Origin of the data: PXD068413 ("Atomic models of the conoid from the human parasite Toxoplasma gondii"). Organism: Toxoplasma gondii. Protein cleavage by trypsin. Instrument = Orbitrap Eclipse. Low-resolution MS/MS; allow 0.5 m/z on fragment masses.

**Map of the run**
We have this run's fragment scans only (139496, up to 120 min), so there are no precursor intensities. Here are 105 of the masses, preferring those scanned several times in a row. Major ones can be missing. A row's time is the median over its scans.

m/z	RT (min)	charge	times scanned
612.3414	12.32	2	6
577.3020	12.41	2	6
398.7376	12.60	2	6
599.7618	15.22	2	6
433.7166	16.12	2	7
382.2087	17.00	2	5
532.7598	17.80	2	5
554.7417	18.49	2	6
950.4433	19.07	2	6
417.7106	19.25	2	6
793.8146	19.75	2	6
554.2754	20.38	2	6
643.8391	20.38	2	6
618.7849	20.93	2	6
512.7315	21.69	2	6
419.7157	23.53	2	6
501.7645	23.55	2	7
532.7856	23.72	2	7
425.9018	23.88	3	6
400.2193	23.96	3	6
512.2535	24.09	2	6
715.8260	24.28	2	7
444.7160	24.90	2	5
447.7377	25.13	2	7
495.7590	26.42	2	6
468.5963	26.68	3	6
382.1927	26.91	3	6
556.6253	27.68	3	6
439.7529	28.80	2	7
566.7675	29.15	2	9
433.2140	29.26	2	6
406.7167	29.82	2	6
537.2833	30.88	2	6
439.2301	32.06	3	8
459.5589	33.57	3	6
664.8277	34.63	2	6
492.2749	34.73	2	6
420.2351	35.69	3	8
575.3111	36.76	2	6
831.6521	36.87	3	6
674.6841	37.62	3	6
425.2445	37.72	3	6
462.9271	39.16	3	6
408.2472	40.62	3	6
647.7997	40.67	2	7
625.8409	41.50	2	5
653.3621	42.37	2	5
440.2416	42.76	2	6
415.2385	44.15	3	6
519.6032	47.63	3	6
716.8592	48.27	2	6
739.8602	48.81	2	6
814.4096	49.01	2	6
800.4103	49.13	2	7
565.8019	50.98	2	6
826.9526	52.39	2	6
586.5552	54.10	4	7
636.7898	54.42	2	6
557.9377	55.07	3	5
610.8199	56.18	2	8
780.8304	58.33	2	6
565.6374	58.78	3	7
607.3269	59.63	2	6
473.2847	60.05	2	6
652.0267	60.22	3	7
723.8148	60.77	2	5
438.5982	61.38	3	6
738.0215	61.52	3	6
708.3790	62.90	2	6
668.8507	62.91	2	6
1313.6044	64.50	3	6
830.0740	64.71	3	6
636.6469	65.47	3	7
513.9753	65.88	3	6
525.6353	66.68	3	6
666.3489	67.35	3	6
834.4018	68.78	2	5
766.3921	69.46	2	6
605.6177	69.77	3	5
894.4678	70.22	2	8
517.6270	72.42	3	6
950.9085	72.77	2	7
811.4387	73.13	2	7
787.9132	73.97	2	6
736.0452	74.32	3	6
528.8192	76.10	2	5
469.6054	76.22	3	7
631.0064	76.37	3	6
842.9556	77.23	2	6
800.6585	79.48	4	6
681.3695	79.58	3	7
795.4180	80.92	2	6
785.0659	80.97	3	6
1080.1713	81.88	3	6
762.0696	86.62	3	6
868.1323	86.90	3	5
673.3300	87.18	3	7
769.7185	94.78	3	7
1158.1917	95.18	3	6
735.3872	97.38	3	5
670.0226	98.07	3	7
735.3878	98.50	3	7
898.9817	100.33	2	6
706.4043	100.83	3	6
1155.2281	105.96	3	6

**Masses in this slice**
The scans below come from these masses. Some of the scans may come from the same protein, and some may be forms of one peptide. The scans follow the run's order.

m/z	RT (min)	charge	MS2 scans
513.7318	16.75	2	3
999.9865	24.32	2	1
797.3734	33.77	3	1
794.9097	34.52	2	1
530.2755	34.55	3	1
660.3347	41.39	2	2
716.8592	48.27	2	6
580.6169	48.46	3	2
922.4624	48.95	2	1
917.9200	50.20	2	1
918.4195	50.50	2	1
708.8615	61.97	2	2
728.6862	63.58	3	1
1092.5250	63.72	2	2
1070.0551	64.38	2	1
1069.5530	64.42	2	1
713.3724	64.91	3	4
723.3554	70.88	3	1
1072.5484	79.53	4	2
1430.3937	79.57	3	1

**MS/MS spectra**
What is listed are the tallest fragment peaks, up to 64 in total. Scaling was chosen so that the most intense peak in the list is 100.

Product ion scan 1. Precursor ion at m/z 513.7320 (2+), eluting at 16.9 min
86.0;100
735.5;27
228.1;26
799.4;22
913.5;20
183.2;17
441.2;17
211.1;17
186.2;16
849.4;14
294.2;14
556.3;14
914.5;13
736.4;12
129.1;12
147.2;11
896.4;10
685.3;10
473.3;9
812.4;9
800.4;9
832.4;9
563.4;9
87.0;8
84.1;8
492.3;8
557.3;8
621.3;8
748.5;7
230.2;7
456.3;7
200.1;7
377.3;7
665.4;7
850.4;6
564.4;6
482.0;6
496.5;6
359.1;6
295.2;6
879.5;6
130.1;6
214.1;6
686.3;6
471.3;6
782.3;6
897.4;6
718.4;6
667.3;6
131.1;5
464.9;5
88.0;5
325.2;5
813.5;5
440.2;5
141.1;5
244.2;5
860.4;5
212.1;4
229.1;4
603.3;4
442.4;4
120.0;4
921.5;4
Likeliest peptide: LNNEDFM[+15.9949]K (prob. 99%)
Source protein: Alveolin domain containing intermediate filament IMC14 (ALV9, A0A125YGR4)
Identified fragments:
  228.1 b2
  799.4 y6
  913.5 y7
  441.2 y3
  211.1 b2-NH3
  294.2 y2
  556.3 y4
  914.5 y7 13C
  129.1 y1-H2O
  147.2 y1
  896.4 y7-NH3
  685.3 y5
  800.4 y6 13C
  200.1 a2
  686.3 y5 13C
  471.3 b4
  782.3 y6-NH3
  897.4 y7-NH3 13C
  667.3 y5-H2O
  325.2 b3-NH3
  442.4 y3 13C

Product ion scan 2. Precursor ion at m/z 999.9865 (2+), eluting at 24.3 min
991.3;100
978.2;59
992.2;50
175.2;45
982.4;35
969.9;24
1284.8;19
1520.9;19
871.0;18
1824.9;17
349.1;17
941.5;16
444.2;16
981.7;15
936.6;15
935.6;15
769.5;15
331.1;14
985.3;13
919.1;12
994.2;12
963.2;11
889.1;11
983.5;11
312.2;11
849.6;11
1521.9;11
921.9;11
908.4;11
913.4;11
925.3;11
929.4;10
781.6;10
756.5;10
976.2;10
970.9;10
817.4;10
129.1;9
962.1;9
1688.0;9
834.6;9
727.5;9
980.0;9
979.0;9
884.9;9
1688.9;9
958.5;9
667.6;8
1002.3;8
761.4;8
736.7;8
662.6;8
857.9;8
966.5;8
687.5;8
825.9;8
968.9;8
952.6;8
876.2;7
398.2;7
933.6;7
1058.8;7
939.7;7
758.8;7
Likeliest peptide: C[+57.0215]STLPRPEETTITSNHR (prob. 99%)
Source protein: Alveolin domain containing intermediate filament IMC14 (ALV9, A0A125YGR4)
Identified fragments:
  991.3 precursor-H2O²⁺
  175.2 y1
  1284.8 y11
  1520.9 y13-NH3
  1824.9 b16
  349.1 b3
  941.5 b8
  444.2 b4-H2O
  769.5 y13²⁺
  331.1 b3-H2O
  312.2 y2
  1521.9 y13-NH3 13C
  929.4 y8
  1688.0 b15
  727.5 y6
  1688.9 b15 13C
  687.5 a6
  825.9 y14²⁺
  1058.8 y9

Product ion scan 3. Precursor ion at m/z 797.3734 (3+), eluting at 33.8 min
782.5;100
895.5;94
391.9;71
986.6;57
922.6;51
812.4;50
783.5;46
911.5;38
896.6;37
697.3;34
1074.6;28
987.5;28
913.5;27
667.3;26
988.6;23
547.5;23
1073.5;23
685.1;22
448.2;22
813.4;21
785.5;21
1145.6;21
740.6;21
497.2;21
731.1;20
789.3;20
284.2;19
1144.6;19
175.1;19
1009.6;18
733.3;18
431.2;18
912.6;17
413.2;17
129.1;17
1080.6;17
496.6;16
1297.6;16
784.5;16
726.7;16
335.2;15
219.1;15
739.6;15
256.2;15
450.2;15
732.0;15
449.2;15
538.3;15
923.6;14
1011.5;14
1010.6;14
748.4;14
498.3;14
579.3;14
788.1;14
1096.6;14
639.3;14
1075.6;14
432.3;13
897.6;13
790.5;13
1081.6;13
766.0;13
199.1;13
Likeliest peptide: HLRPYDIPTSNGQVDSC[+57.0215]DTSK (prob. 99%)
Source protein: Alveolin domain containing intermediate filament IMC14 (ALV9, A0A125YGR4)
Identified fragments:
  782.5 b6
  895.5 b7
  391.9 b6²⁺
  812.4 y7
  783.5 b6 13C
  911.5 y8
  896.6 b7 13C
  697.3 y6
  667.3 b5
  547.5 b9²⁺
  448.2 b7²⁺
  813.4 y7 13C
  740.6 b13²⁺
  912.6 y8 13C
  1297.6 y12
  335.2 y3
  450.2 y4
  748.4 y14²⁺
  1096.6 y10

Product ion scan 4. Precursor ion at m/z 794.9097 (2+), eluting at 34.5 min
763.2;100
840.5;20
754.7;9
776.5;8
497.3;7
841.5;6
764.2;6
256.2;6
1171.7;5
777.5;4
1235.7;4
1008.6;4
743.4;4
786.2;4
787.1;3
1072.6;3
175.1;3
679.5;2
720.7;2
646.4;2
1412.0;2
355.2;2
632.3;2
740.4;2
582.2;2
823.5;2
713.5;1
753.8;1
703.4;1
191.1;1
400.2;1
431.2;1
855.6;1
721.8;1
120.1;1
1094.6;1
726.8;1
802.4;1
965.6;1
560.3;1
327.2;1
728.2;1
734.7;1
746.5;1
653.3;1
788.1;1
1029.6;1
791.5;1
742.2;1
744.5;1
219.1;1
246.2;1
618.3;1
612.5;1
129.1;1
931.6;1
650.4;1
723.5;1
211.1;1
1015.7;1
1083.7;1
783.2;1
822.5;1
Likeliest peptide: RM[+15.9949]QLLELEEQQR (prob. 90%)
Source protein: Alveolin domain containing intermediate filament IMC14 (ALV9, A0A125YGR4)
Identified fragments:
  175.1 y1

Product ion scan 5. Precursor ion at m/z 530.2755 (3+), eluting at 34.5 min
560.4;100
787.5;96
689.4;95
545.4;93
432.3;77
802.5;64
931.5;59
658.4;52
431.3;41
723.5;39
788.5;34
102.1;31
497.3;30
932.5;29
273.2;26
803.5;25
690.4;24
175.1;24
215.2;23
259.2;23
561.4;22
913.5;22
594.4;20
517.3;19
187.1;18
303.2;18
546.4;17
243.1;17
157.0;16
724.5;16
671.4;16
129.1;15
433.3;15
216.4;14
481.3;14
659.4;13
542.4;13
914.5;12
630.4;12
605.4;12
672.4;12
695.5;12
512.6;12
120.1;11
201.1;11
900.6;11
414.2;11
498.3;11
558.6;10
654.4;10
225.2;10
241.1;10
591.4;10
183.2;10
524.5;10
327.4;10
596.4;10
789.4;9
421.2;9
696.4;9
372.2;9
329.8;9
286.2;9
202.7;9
Likeliest peptide: RM[+15.9949]QLLELEEQQR (prob. 99%)
Source protein: Alveolin domain containing intermediate filament IMC14 (ALV9, A0A125YGR4)
Identified fragments:
  560.4 y4
  787.5 b6
  689.4 y5
  545.4 b4
  432.3 b3
  802.5 y6
  931.5 y7
  658.4 b5
  431.3 y3
  788.5 b6 13C
  932.5 y7 13C
  273.2 b4²⁺
  803.5 y6 13C
  690.4 y5 13C
  175.1 y1
  561.4 y4 13C
  303.2 y2
  546.4 b4 13C
  671.4 y5-H2O
  129.1 a1
  433.3 b3 13C
  659.4 b5 13C
  630.4 a5
  900.6 b7
  414.2 b3-H2O or y3-NH3
  524.5 precursor-H2O³⁺
  329.8 b5²⁺
  286.2 b2-H2O or y2-NH3

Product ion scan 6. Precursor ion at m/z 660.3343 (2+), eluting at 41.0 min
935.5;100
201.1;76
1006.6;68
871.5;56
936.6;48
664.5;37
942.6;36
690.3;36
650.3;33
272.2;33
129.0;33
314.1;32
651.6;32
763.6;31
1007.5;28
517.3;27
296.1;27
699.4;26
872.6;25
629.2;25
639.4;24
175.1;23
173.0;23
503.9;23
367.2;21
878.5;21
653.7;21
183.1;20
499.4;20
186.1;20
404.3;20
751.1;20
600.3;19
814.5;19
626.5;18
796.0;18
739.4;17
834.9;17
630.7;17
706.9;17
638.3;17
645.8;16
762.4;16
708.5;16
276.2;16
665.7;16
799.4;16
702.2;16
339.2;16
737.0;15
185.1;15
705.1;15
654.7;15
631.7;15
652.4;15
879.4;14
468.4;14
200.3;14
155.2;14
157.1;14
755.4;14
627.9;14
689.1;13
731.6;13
Likeliest peptide: EALAGDVM[+15.9949]IQTR (prob. 99%)
Source protein: Alveolin domain containing intermediate filament IMC14 (ALV9, A0A125YGR4)
Identified fragments:
  935.5 y8
  201.1 b2
  1006.6 y9
  936.6 y8 13C
  664.5 y5
  314.1 b3
  651.6 precursor-H2O²⁺
  763.6 y6
  1007.5 y9 13C
  517.3 y4
  296.1 b3-H2O
  175.1 y1
  173.0 a2
  503.9 y9²⁺
  367.2 b4-H2O
  878.5 y7
  183.1 b2-H2O
  499.4 y4-H2O
  404.3 y3
  638.3 b7-H2O
  276.2 y2
  879.4 y7 13C
  468.4 y8²⁺
  157.1 y1-H2O

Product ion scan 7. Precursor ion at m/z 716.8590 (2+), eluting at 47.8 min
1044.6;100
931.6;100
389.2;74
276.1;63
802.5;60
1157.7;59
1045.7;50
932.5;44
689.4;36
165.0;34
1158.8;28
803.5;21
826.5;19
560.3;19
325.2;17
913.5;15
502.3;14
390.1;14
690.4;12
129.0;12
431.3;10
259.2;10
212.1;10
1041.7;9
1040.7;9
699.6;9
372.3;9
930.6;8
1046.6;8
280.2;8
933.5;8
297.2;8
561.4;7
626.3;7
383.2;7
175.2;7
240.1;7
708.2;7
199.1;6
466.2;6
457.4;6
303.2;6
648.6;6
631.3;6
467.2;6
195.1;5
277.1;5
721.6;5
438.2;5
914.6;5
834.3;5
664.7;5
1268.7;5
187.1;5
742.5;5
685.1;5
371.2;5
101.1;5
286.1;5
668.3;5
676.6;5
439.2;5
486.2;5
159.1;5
Relative to scan 5, this peptide measures about 156.10 Da lighter. The peaks in common include scan 5's y1, y2, y3, y4, y5, y6 and y7. Shifted by that mass: scan 5's b3 to 276.1 (b2 here), b4 to 389.2 (b3 here), b5 to 502.3 (b4 here), b6 to 631.3 (b5 here).
Likeliest peptide: M[+15.9949]QLLELEEQQR (prob. 99%)
Source protein: Alveolin domain containing intermediate filament IMC14 (ALV9, A0A125YGR4)
Identified fragments:
  1044.6 y8
  931.6 y7
  389.2 b3
  276.1 b2
  802.5 y6
  1157.7 y9
  1045.7 y8 13C
  932.5 y7 13C
  689.4 y5
  1158.8 y9 13C
  803.5 y6 13C
  560.3 y4
  913.5 y7-H2O
  502.3 b4
  390.1 b3 13C
  690.4 y5 13C
  431.3 y3
  259.2 b2-NH3
  372.3 b3-NH3
  561.4 y4 13C
  175.2 y1
  466.2 y7²⁺
  303.2 y2
  631.3 b5
  1268.7 y10-NH3
  371.2 b3-H2O
  286.1 y2-NH3

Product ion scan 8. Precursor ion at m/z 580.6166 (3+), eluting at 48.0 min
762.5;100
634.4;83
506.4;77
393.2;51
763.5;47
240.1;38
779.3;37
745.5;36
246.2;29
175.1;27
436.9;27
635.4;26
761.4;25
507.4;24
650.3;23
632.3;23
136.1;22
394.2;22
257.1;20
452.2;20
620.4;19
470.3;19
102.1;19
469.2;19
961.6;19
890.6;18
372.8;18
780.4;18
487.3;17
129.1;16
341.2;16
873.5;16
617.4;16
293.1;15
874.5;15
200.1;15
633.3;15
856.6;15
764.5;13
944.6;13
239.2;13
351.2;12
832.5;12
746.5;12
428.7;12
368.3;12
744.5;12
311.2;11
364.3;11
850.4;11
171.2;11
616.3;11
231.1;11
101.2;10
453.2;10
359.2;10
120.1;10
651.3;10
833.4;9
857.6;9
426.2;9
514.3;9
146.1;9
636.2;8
Likeliest peptide: QQTEYEAQQQLFAR (prob. 99%)
Source protein: Alveolin domain containing intermediate filament IMC14 (ALV9, A0A125YGR4)
Identified fragments:
  762.5 y6
  634.4 y5
  506.4 y4
  393.2 y3
  763.5 y6 13C
  240.1 b2-NH3
  779.3 b6
  745.5 y6-NH3
  246.2 y2
  175.1 y1
  635.4 y5 13C
  507.4 y4 13C
  650.3 b5
  632.3 b5-H2O
  136.1 imm(Y)
  257.1 b2
  469.2 b4-H2O
  961.6 y8
  890.6 y7
  780.4 b6 13C
  487.3 b4
  341.2 b3-NH3
  873.5 y7-NH3
  944.6 y8-NH3
  239.2 b2-H2O
  746.5 y6-NH3 13C
  744.5 y6-H2O
  850.4 b7
  120.1 imm(F)
  651.3 b5 13C
  426.2 b7²⁺

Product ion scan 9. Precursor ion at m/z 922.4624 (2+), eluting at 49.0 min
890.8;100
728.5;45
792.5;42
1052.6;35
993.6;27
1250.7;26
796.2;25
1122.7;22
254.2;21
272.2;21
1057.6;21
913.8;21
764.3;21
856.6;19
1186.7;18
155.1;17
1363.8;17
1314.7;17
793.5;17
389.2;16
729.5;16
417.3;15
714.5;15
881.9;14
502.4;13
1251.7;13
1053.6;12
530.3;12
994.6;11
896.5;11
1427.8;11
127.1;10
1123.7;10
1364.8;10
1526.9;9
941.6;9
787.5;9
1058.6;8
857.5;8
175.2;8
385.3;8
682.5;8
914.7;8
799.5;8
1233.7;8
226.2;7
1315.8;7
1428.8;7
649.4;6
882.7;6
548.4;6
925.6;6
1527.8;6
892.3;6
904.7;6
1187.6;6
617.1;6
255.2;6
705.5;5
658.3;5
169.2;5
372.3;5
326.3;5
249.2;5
Likeliest peptide: GPVYLQEHQPM[+15.9949]YLPR (prob. 99%)
Source protein: Alveolin domain containing intermediate filament IMC14 (ALV9, A0A125YGR4)
Identified fragments:
  792.5 y6
  1052.6 b9
  796.2 y12²⁺
  254.2 b3
  272.2 y2
  1057.6 y8
  913.8 precursor-H2O²⁺
  1186.7 y9
  155.1 b2
  1314.7 y10
  793.5 y6 13C
  389.2 a4
  417.3 b4
  714.5 y11²⁺
  502.4 a5
  1053.6 b9 13C
  530.3 b5
  896.5 a8
  1427.8 y11
  127.1 a2
  787.5 b7
  1058.6 y8 13C
  175.2 y1
  385.3 y3
  226.2 a3
  1315.8 y10 13C
  1428.8 y11 13C
  548.4 y4
  1187.6 y9 13C
  705.5 y11-H2O²⁺
  658.3 b6

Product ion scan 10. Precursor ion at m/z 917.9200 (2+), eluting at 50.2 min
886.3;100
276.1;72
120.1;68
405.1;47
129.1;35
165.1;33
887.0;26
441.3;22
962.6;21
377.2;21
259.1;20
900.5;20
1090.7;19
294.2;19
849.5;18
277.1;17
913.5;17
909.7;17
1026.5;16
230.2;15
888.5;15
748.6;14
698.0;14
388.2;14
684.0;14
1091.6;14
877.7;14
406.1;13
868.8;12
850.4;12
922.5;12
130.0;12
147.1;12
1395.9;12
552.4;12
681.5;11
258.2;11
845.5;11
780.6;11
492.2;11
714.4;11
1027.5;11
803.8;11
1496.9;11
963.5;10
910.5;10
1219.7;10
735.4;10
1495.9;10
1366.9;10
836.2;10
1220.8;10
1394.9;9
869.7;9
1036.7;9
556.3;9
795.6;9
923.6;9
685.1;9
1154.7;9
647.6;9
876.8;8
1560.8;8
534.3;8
Against scan 1, the neutral mass is about 808.38 Da heavier. Shared peaks include that scan's y1, y2, y3, y4 and y7. Moved by the same mass: that scan's b2 to 1036.7 (b8 here).
Likeliest peptide: FQEFEKLNNEDFM[+15.9949]K (prob. 99%)
Source protein: Alveolin domain containing intermediate filament IMC14 (ALV9, A0A125YGR4)
Identified fragments:
  276.1 b2
  405.1 b3
  129.1 y1-H2O
  441.3 y3
  377.2 a3
  259.1 b2-NH3
  294.2 y2
  913.5 y7
  1026.5 y8
  698.0 b11²⁺
  388.2 b3-NH3
  406.1 b3 13C
  922.5 b7
  147.1 y1
  552.4 b4
  681.5 b5
  258.2 b2-H2O
  780.6 y12²⁺
  1027.5 y8 13C
  1036.7 b8
  556.3 y4
  923.6 b7 13C
  1154.7 y9
  534.3 b4-H2O

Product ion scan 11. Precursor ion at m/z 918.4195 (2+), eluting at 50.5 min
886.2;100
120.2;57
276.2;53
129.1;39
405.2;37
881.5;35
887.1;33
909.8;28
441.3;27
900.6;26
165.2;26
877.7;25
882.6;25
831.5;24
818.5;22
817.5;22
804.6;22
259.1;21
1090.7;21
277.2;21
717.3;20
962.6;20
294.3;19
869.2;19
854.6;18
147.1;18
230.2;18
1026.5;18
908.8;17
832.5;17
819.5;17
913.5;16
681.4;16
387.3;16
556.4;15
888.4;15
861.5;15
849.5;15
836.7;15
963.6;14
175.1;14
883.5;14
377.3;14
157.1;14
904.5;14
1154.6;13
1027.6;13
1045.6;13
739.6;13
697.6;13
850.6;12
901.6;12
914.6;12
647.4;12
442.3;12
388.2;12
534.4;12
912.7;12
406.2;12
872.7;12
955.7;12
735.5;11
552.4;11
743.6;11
Likeliest peptide: FQEFEKLNNEDFM[+15.9949]K at M+1 (prob. 99%)
Source protein: Alveolin domain containing intermediate filament IMC14 (ALV9, A0A125YGR4)
Identified fragments:
  276.2 b2
  129.1 y1-H2O
  405.2 b3
  441.3 y3
  259.1 b2-NH3
  294.3 y2
  147.1 y1
  1026.5 y8
  908.8 precursor-H2O²⁺
  913.5 y7
  681.4 b5
  387.3 b3-H2O
  556.4 y4
  377.3 a3
  904.5 b7-H2O
  1154.6 y9
  1027.6 y8 13C
  534.4 b4-H2O
  406.2 b3 13C
  552.4 b4

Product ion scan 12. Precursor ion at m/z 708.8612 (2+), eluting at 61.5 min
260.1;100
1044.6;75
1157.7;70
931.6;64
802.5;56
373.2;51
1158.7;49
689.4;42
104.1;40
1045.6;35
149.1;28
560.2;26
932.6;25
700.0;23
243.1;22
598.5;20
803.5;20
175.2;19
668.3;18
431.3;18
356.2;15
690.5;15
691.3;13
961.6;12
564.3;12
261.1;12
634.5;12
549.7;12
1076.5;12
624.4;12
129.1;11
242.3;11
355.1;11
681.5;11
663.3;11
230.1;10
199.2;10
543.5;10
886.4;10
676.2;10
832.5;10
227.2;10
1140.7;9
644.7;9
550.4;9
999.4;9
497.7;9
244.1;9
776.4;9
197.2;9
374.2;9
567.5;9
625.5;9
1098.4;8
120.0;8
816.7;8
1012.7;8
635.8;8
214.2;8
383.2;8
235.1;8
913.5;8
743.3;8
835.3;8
Against scan 7, this peptide measures about 16.00 Da lighter. Shared peaks include that scan's y1, y3, y4, y5, y6, y7, y8 and y9. Shifted by that mass: scan 7's b2 to 260.1, b3 to 373.2.
Likeliest peptide: MQLLELEEQQR (prob. 99%)
Source protein: Alveolin domain containing intermediate filament IMC14 (ALV9, A0A125YGR4)
Identified fragments:
  260.1 b2
  1044.6 y8
  1157.7 y9
  931.6 y7
  802.5 y6
  373.2 b3
  1158.7 y9 13C
  689.4 y5
  1045.6 y8 13C
  560.2 y4
  932.6 y7 13C
  700.0 precursor-H2O²⁺
  243.1 b2-NH3
  803.5 y6 13C
  175.2 y1
  431.3 y3
  356.2 b3-NH3
  690.5 y5 13C
  355.1 b3-H2O
  374.2 b3 13C
  913.5 y7-H2O

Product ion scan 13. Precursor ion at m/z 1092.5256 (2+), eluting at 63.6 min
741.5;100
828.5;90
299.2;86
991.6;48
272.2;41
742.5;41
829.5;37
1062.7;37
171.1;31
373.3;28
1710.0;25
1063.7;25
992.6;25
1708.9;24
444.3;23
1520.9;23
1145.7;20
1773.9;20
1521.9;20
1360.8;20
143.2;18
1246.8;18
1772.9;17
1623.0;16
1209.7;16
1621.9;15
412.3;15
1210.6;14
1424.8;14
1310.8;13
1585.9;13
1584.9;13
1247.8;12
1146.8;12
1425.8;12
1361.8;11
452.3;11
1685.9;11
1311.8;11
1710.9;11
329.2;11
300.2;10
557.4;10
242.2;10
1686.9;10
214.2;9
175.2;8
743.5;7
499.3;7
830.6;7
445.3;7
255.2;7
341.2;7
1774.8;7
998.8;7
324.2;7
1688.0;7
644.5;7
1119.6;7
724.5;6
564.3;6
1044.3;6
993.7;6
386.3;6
Likeliest peptide: GLQISTC[+57.0215]NTM[+15.9949]AYSPSLATPR (prob. 99%)
Source protein: Alveolin domain containing intermediate filament IMC14 (ALV9, A0A125YGR4)
Identified fragments:
  741.5 y7
  828.5 y8
  299.2 b3
  991.6 y9
  272.2 y2
  742.5 y7 13C
  829.5 y8 13C
  1062.7 y10
  171.1 b2
  373.3 y3
  1063.7 y10 13C
  992.6 y9 13C
  444.3 y4
  1773.9 y16 13C
  143.2 a2
  1772.9 y16
  1209.7 y11
  412.3 b4
  1210.6 y11 13C
  1424.8 y13
  1310.8 y12
  1585.9 y14 13C
  1584.9 y14
  1425.8 y13 13C
  1685.9 y15
  1311.8 y12 13C
  557.4 y5
  1686.9 y15 13C
  175.2 y1
  499.3 b5
  445.3 y4 13C
  255.2 y2-NH3
  644.5 y6
  724.5 y7-NH3

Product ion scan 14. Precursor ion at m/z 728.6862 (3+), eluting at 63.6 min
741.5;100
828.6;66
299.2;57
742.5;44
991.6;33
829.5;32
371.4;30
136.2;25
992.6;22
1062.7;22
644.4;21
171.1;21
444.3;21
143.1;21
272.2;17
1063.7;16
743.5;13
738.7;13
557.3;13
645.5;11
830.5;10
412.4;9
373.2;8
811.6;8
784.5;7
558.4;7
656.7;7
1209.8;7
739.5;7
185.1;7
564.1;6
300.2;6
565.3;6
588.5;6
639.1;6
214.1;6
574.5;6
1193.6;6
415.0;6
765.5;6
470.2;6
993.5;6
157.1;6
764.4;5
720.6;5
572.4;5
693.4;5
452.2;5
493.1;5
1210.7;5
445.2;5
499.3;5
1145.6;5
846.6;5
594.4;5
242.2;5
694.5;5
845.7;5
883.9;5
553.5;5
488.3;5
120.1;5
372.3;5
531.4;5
Same neutral mass as scan 13, at another charge and at about the same time. Recurring here: that scan's y4, y5, y6, y7, y8, y9, y10 and y11.
Likeliest peptide: GLQISTC[+57.0215]NTM[+15.9949]AYSPSLATPR (prob. 99%)
Source protein: Alveolin domain containing intermediate filament IMC14 (ALV9, A0A125YGR4)
Identified fragments:
  741.5 y7
  828.6 y8
  299.2 b3
  742.5 y7 13C
  991.6 y9
  829.5 y8 13C
  371.4 y7²⁺
  136.2 imm(Y)
  992.6 y9 13C
  1062.7 y10
  644.4 y6
  171.1 b2
  444.3 y4
  143.1 a2
  272.2 y2
  1063.7 y10 13C
  557.3 y5
  645.5 y6 13C
  412.4 b4
  373.2 y3
  1209.8 y11
  1193.6 b11
  157.1 y1-H2O
  572.4 a6
  1210.7 y11 13C
  445.2 y4 13C
  499.3 b5

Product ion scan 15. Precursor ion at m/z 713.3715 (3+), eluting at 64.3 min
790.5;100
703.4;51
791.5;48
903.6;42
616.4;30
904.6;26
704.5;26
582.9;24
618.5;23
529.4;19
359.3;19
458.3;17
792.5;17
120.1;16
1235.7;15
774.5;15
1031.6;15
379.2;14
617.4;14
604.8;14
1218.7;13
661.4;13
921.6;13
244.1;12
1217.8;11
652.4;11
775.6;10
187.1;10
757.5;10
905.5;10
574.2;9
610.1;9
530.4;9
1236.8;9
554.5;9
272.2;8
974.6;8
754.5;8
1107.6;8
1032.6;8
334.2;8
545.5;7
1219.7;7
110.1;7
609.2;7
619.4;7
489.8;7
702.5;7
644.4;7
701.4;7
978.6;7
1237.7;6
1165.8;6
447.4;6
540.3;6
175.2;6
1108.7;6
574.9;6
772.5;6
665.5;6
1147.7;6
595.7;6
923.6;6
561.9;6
Likeliest peptide: QIHPGQLFGEGALSSSAVSPR (prob. 99%)
Source protein: Alveolin domain containing intermediate filament IMC14 (ALV9, A0A125YGR4)
Identified fragments:
  790.5 y8
  703.4 y7
  791.5 y8 13C
  903.6 y9
  616.4 y6
  704.5 y7 13C
  582.9 b11²⁺
  618.5 b12²⁺
  529.4 y5
  359.3 y3
  458.3 y4
  120.1 imm(F)
  1235.7 b12
  774.5 b7
  1031.6 y11
  617.4 y6 13C
  1218.7 b12-NH3
  661.4 b6
  921.6 b8
  1217.8 y13
  757.5 b7-NH3
  530.4 y5 13C
  1236.8 b12 13C
  554.5 b10²⁺
  272.2 y2
  974.6 y10
  1107.6 b10
  1032.6 y11 13C
  545.5 b10-H2O²⁺
  1219.7 b12-NH3 13C
  110.1 imm(H)
  489.8 b9²⁺
  644.4 b6-NH3
  978.6 b9
  175.2 y1
  1108.7 b10 13C
  772.5 y8-H2O
  1147.7 b11-NH3

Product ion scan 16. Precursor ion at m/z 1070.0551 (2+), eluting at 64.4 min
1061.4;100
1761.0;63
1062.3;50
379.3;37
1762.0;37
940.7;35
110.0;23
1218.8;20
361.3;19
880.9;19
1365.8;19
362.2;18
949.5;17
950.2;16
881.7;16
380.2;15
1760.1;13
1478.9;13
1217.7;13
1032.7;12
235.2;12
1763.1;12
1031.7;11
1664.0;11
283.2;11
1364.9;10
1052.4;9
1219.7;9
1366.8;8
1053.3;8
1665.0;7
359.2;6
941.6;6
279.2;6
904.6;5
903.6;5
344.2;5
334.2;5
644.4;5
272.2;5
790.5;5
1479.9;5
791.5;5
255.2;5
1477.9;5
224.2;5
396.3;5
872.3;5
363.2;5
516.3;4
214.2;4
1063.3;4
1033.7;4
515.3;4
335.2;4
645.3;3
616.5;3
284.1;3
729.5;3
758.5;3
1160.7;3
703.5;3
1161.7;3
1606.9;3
Against scan 15, the neutral mass is about 1.00 Da heavier. Shared peaks include that scan's y2, y3, y6, y7, y8, y9, y11 and y13.
Likeliest peptide: QIHPGQ[+0.9840]LFGEGALSSSAVSPR (prob. 75%) / QIHPGQLFGEGALSSSAVSPR at M+1 (prob. 10%)
Either deamidation, or the instrument picked a heavier isotope.
Source protein: Alveolin domain containing intermediate filament IMC14 (ALV9, A0A125YGR4)
Identified fragments, assuming the first:
  1061.4 precursor-H2O²⁺
  1761.0 y18
  379.3 b3
  1762.0 y18 13C
  940.7 y19-H2O²⁺
  110.0 imm(H)
  1218.8 b12-H2O
  361.3 b3-H2O
  880.9 y18²⁺
  949.5 y19²⁺
  1217.7 y13
  1031.7 y11
  1664.0 y17
  1364.9 y14
  359.2 y3
  904.6 b8-H2O
  903.6 y9
  644.4 b6-H2O
  272.2 y2
  790.5 y8
  255.2 y2-NH3
  1477.9 y15
  224.2 b2-H2O
  516.3 b5-NH3
  214.2 a2
  515.3 b5-H2O
  616.5 y6
  758.5 b7-NH3
  1160.7 y12
  703.5 y7
  1606.9 y16

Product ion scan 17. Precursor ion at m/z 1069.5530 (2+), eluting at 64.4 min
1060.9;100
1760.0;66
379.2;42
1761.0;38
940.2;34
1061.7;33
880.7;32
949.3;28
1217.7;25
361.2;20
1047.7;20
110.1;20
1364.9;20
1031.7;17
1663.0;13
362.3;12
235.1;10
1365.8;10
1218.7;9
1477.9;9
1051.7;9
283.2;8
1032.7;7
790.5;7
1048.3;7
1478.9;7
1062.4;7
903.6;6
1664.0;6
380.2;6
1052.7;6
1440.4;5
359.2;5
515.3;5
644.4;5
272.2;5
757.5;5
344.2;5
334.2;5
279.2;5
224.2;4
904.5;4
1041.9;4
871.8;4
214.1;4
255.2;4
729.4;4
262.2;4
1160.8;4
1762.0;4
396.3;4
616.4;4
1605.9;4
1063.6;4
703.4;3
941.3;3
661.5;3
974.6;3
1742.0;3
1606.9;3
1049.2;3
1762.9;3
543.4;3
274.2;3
Same neutral mass as scan 15, in a different charge state and at about the same time. The peaks in common include scan 15's b6, y2, y6, y7, y8, y10, y11 and y13.
Likeliest peptide: QIHPGQLFGEGALSSSAVSPR (prob. 99%)
Source protein: Alveolin domain containing intermediate filament IMC14 (ALV9, A0A125YGR4)
Identified fragments:
  1060.9 precursor-H2O²⁺
  1760.0 y18
  379.2 b3
  1761.0 y18 13C
  940.2 y19-H2O²⁺
  880.7 y18²⁺
  949.3 y19²⁺
  1217.7 y13
  361.2 b3-H2O
  110.1 imm(H)
  1364.9 y14
  1031.7 y11
  1663.0 y17
  1365.8 y14 13C
  1477.9 y15
  1032.7 y11 13C
  790.5 y8
  1478.9 y15 13C
  380.2 b3 13C
  515.3 b5-H2O
  644.4 b6-NH3
  272.2 y2
  757.5 b7-NH3
  224.2 b2-H2O
  214.1 a2
  1160.8 y12
  616.4 y6
  1605.9 y16
  703.4 y7
  661.5 b6
  974.6 y10
  1742.0 y18-H2O
  1606.9 y16 13C

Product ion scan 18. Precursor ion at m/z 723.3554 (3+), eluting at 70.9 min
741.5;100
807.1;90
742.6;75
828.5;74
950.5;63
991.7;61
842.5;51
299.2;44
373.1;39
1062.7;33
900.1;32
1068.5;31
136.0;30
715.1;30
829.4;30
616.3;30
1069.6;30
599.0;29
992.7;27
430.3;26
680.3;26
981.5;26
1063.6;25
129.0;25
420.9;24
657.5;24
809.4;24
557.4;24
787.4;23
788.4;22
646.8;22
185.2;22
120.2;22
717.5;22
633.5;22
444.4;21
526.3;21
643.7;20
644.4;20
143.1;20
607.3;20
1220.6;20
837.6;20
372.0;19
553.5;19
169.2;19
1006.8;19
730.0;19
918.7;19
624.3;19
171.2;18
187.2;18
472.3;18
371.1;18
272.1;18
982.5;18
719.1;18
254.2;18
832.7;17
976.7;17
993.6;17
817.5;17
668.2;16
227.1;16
Relative to scan 13, the neutral mass is about 15.99 Da lighter. Recurring here: scan 13's y3, y4, y5, y6, y7, y8, y9 and y10.
Likeliest peptide: GLQISTC[+57.0215]NTMAYSPSLATPR (prob. 99%)
Source protein: Alveolin domain containing intermediate filament IMC14 (ALV9, A0A125YGR4)
Identified fragments:
  741.5 y7
  828.5 y8
  991.7 y9
  299.2 b3
  373.1 y3
  1062.7 y10
  136.0 imm(Y)
  829.4 y8 13C
  992.7 y9 13C
  1063.6 y10 13C
  557.4 y5
  717.5 precursor-H2O³⁺
  444.4 y4
  644.4 y6
  171.2 b2
  187.2 y3²⁺
  272.1 y2
  254.2 y2-H2O

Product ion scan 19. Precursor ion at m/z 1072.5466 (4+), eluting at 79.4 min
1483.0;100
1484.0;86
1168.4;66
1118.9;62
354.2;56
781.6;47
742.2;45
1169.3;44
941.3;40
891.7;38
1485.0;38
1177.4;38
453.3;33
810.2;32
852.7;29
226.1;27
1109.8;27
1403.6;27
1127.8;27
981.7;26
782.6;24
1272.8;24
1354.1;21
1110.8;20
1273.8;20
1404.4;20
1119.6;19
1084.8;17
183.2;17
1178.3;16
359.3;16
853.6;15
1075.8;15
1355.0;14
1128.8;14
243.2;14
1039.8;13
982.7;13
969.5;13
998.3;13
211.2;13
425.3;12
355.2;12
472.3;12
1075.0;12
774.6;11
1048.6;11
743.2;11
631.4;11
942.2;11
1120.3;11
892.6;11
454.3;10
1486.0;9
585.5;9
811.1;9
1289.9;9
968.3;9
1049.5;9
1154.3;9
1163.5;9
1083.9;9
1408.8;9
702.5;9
Likeliest peptide: TQAGETDYRTHTSVAYVGGTASVPQQVPIYQEAPVILSPR (prob. 99%)
Source protein: Alveolin domain containing intermediate filament IMC14 (ALV9, A0A125YGR4)
Identified fragments:
  1483.0 y13
  1484.0 y13 13C
  1168.4 b23-H2O²⁺
  1118.9 b22-H2O²⁺
  781.6 y7
  742.2 y13²⁺
  941.3 b17²⁺
  891.7 b16²⁺
  1177.4 b23²⁺
  810.2 b15²⁺
  852.7 y8
  1109.8 y10
  1403.6 b27²⁺
  1127.8 b22²⁺
  981.7 y9
  782.6 y7 13C
  1272.8 y11
  1354.1 b26²⁺
  1110.8 y10 13C
  1273.8 y11 13C
  359.3 y3
  853.6 y8 13C
  1039.8 b20-H2O²⁺
  982.7 y9 13C
  998.3 b19²⁺
  472.3 y4
  774.6 b14²⁺
  1048.6 b20²⁺
  585.5 y5
  1289.9 b25²⁺
  968.3 y17²⁺ or b28³⁺

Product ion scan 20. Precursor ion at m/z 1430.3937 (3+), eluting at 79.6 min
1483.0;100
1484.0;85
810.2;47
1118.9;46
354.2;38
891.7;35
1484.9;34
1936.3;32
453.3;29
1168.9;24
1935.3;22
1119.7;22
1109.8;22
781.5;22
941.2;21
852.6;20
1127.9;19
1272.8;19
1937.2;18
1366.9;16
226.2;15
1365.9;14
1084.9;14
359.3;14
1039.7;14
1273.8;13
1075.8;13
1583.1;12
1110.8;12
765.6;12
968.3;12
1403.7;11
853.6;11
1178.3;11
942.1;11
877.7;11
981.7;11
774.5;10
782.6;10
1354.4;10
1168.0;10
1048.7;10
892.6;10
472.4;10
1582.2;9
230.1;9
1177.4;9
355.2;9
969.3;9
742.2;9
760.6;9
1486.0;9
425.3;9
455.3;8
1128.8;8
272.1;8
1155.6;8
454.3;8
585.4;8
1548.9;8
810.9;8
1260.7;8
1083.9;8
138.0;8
Likeliest peptide: TQAGETDYRTHTSVAYVGGTASVPQQVPIYQEAPVILSPR at M+2 (prob. 30%) / TQAGETDYRTHTSVAYVGGTASVPQ[+0.9840]QVPIYQEAPVILSPR at M+1 (prob. 25%) / TQAGETDYRTHTSVAYVGGTASVPQQ[+0.9840]VPIYQEAPVILSPR at M+1 (prob. 25%) / TQ[+0.9840]AGETDYRTHTSVAYVGGTASVPQQVPIYQEAPVILSPR at M+1 (prob. 15%)
Either deamidation, or the instrument picked a heavier isotope.
Source protein: Alveolin domain containing intermediate filament IMC14 (ALV9, A0A125YGR4)
Identified fragments, assuming the first:
  1483.0 y13
  1484.0 y13 13C
  810.2 b15²⁺
  1118.9 b22-H2O²⁺
  891.7 b16²⁺
  1936.3 y17 13C
  1935.3 y17
  1109.8 y10
  781.5 y7
  941.2 b17²⁺
  852.6 y8
  1127.9 b22²⁺
  1272.8 y11
  359.3 y3
  1039.7 b20-H2O²⁺
  1273.8 y11 13C
  1583.1 y30²⁺
  1110.8 y10 13C
  968.3 y17²⁺ or b28³⁺
  1403.7 b27²⁺
  853.6 y8 13C
  981.7 y9
  774.5 b14²⁺
  782.6 y7 13C
  1048.7 b20²⁺
  472.4 y4
  230.1 b2
  1177.4 b23²⁺
  742.2 y13²⁺
  455.3 y4-NH3
  272.1 y2
  585.4 y5
  1260.7 b11

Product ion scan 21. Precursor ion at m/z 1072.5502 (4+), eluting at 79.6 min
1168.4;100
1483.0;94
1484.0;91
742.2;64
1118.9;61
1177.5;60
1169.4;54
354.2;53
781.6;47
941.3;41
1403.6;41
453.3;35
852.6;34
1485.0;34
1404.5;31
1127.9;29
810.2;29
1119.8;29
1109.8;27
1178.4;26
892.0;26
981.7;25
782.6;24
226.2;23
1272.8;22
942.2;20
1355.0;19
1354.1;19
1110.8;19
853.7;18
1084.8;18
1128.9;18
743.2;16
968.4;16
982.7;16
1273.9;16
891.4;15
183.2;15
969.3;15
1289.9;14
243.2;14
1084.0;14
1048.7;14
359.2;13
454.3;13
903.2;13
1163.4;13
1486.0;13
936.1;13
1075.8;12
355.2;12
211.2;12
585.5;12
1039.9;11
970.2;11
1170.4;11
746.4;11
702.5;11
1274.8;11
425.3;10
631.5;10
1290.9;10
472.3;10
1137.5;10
Same precursor as scan 19 and at about the same time. Recurring here: scan 19's y5, y7, y8, y9, y10, y11, y13 and y13²⁺.
Likeliest peptide: TQAGETDYRTHTSVAYVGGTASVPQQVPIYQEAPVILSPR (prob. 99%)
Source protein: Alveolin domain containing intermediate filament IMC14 (ALV9, A0A125YGR4)
Identified fragments:
  1168.4 b23-H2O²⁺
  1483.0 y13
  1484.0 y13 13C
  742.2 y13²⁺
  1118.9 b22-H2O²⁺
  1177.5 b23²⁺
  781.6 y7
  941.3 b17²⁺
  1403.6 b27²⁺
  852.6 y8
  1127.9 b22²⁺
  810.2 b15²⁺
  1109.8 y10
  981.7 y9
  782.6 y7 13C
  1272.8 y11
  1110.8 y10 13C
  853.7 y8 13C
  968.4 b28³⁺ or y17²⁺
  982.7 y9 13C
  1273.9 y11 13C
  1289.9 b25²⁺
  1048.7 b20²⁺
  359.2 y3
  903.2 b26³⁺
  936.1 b27³⁺
  585.5 y5
  472.3 y4

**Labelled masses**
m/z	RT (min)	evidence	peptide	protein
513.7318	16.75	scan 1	LNNEDFM[+15.9949]K	ALV9
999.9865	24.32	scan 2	C[+57.0215]STLPRPEETTITSNHR	ALV9
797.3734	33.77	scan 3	HLRPYDIPTSNGQVDSC[+57.0215]DTSK	ALV9
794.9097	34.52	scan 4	RM[+15.9949]QLLELEEQQR	ALV9
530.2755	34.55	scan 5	RM[+15.9949]QLLELEEQQR	ALV9
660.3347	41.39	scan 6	EALAGDVM[+15.9949]IQTR	ALV9
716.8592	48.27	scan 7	M[+15.9949]QLLELEEQQR	ALV9
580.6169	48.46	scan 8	QQTEYEAQQQLFAR	ALV9
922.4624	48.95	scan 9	GPVYLQEHQPM[+15.9949]YLPR	ALV9
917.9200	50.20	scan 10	FQEFEKLNNEDFM[+15.9949]K	ALV9
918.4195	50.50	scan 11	FQEFEKLNNEDFM[+15.9949]K at M+1	ALV9
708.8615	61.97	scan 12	MQLLELEEQQR	ALV9
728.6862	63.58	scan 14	GLQISTC[+57.0215]NTM[+15.9949]AYSPSLATPR	ALV9
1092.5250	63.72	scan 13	GLQISTC[+57.0215]NTM[+15.9949]AYSPSLATPR	ALV9
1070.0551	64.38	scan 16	QIHPGQ[+0.9840]LFGEGALSSSAVSPR (uncertain)	ALV9
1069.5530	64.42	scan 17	QIHPGQLFGEGALSSSAVSPR	ALV9
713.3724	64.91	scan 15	QIHPGQLFGEGALSSSAVSPR	ALV9
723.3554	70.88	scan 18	GLQISTC[+57.0215]NTMAYSPSLATPR	ALV9
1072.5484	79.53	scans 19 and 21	TQAGETDYRTHTSVAYVGGTASVPQQVPIYQEAPVILSPR	ALV9
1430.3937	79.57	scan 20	TQAGETDYRTHTSVAYVGGTASVPQQVPIYQEAPVILSPR at M+2 (uncertain)	ALV9

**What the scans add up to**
- Scans 1, 2, 3, 4, 5, 6, 7, 8, 9, 10, 11, 12, 13, 14, 15, 16, 17, 18, 19, 20 and 21: 12 peptides of Alveolin domain containing intermediate filament IMC14 (ALV9, A0A125YGR4). These scans cover residues 409-467, 510-521, 530-543, 551-562, 568-581, 585-644 and 651-665 of its 733 residues.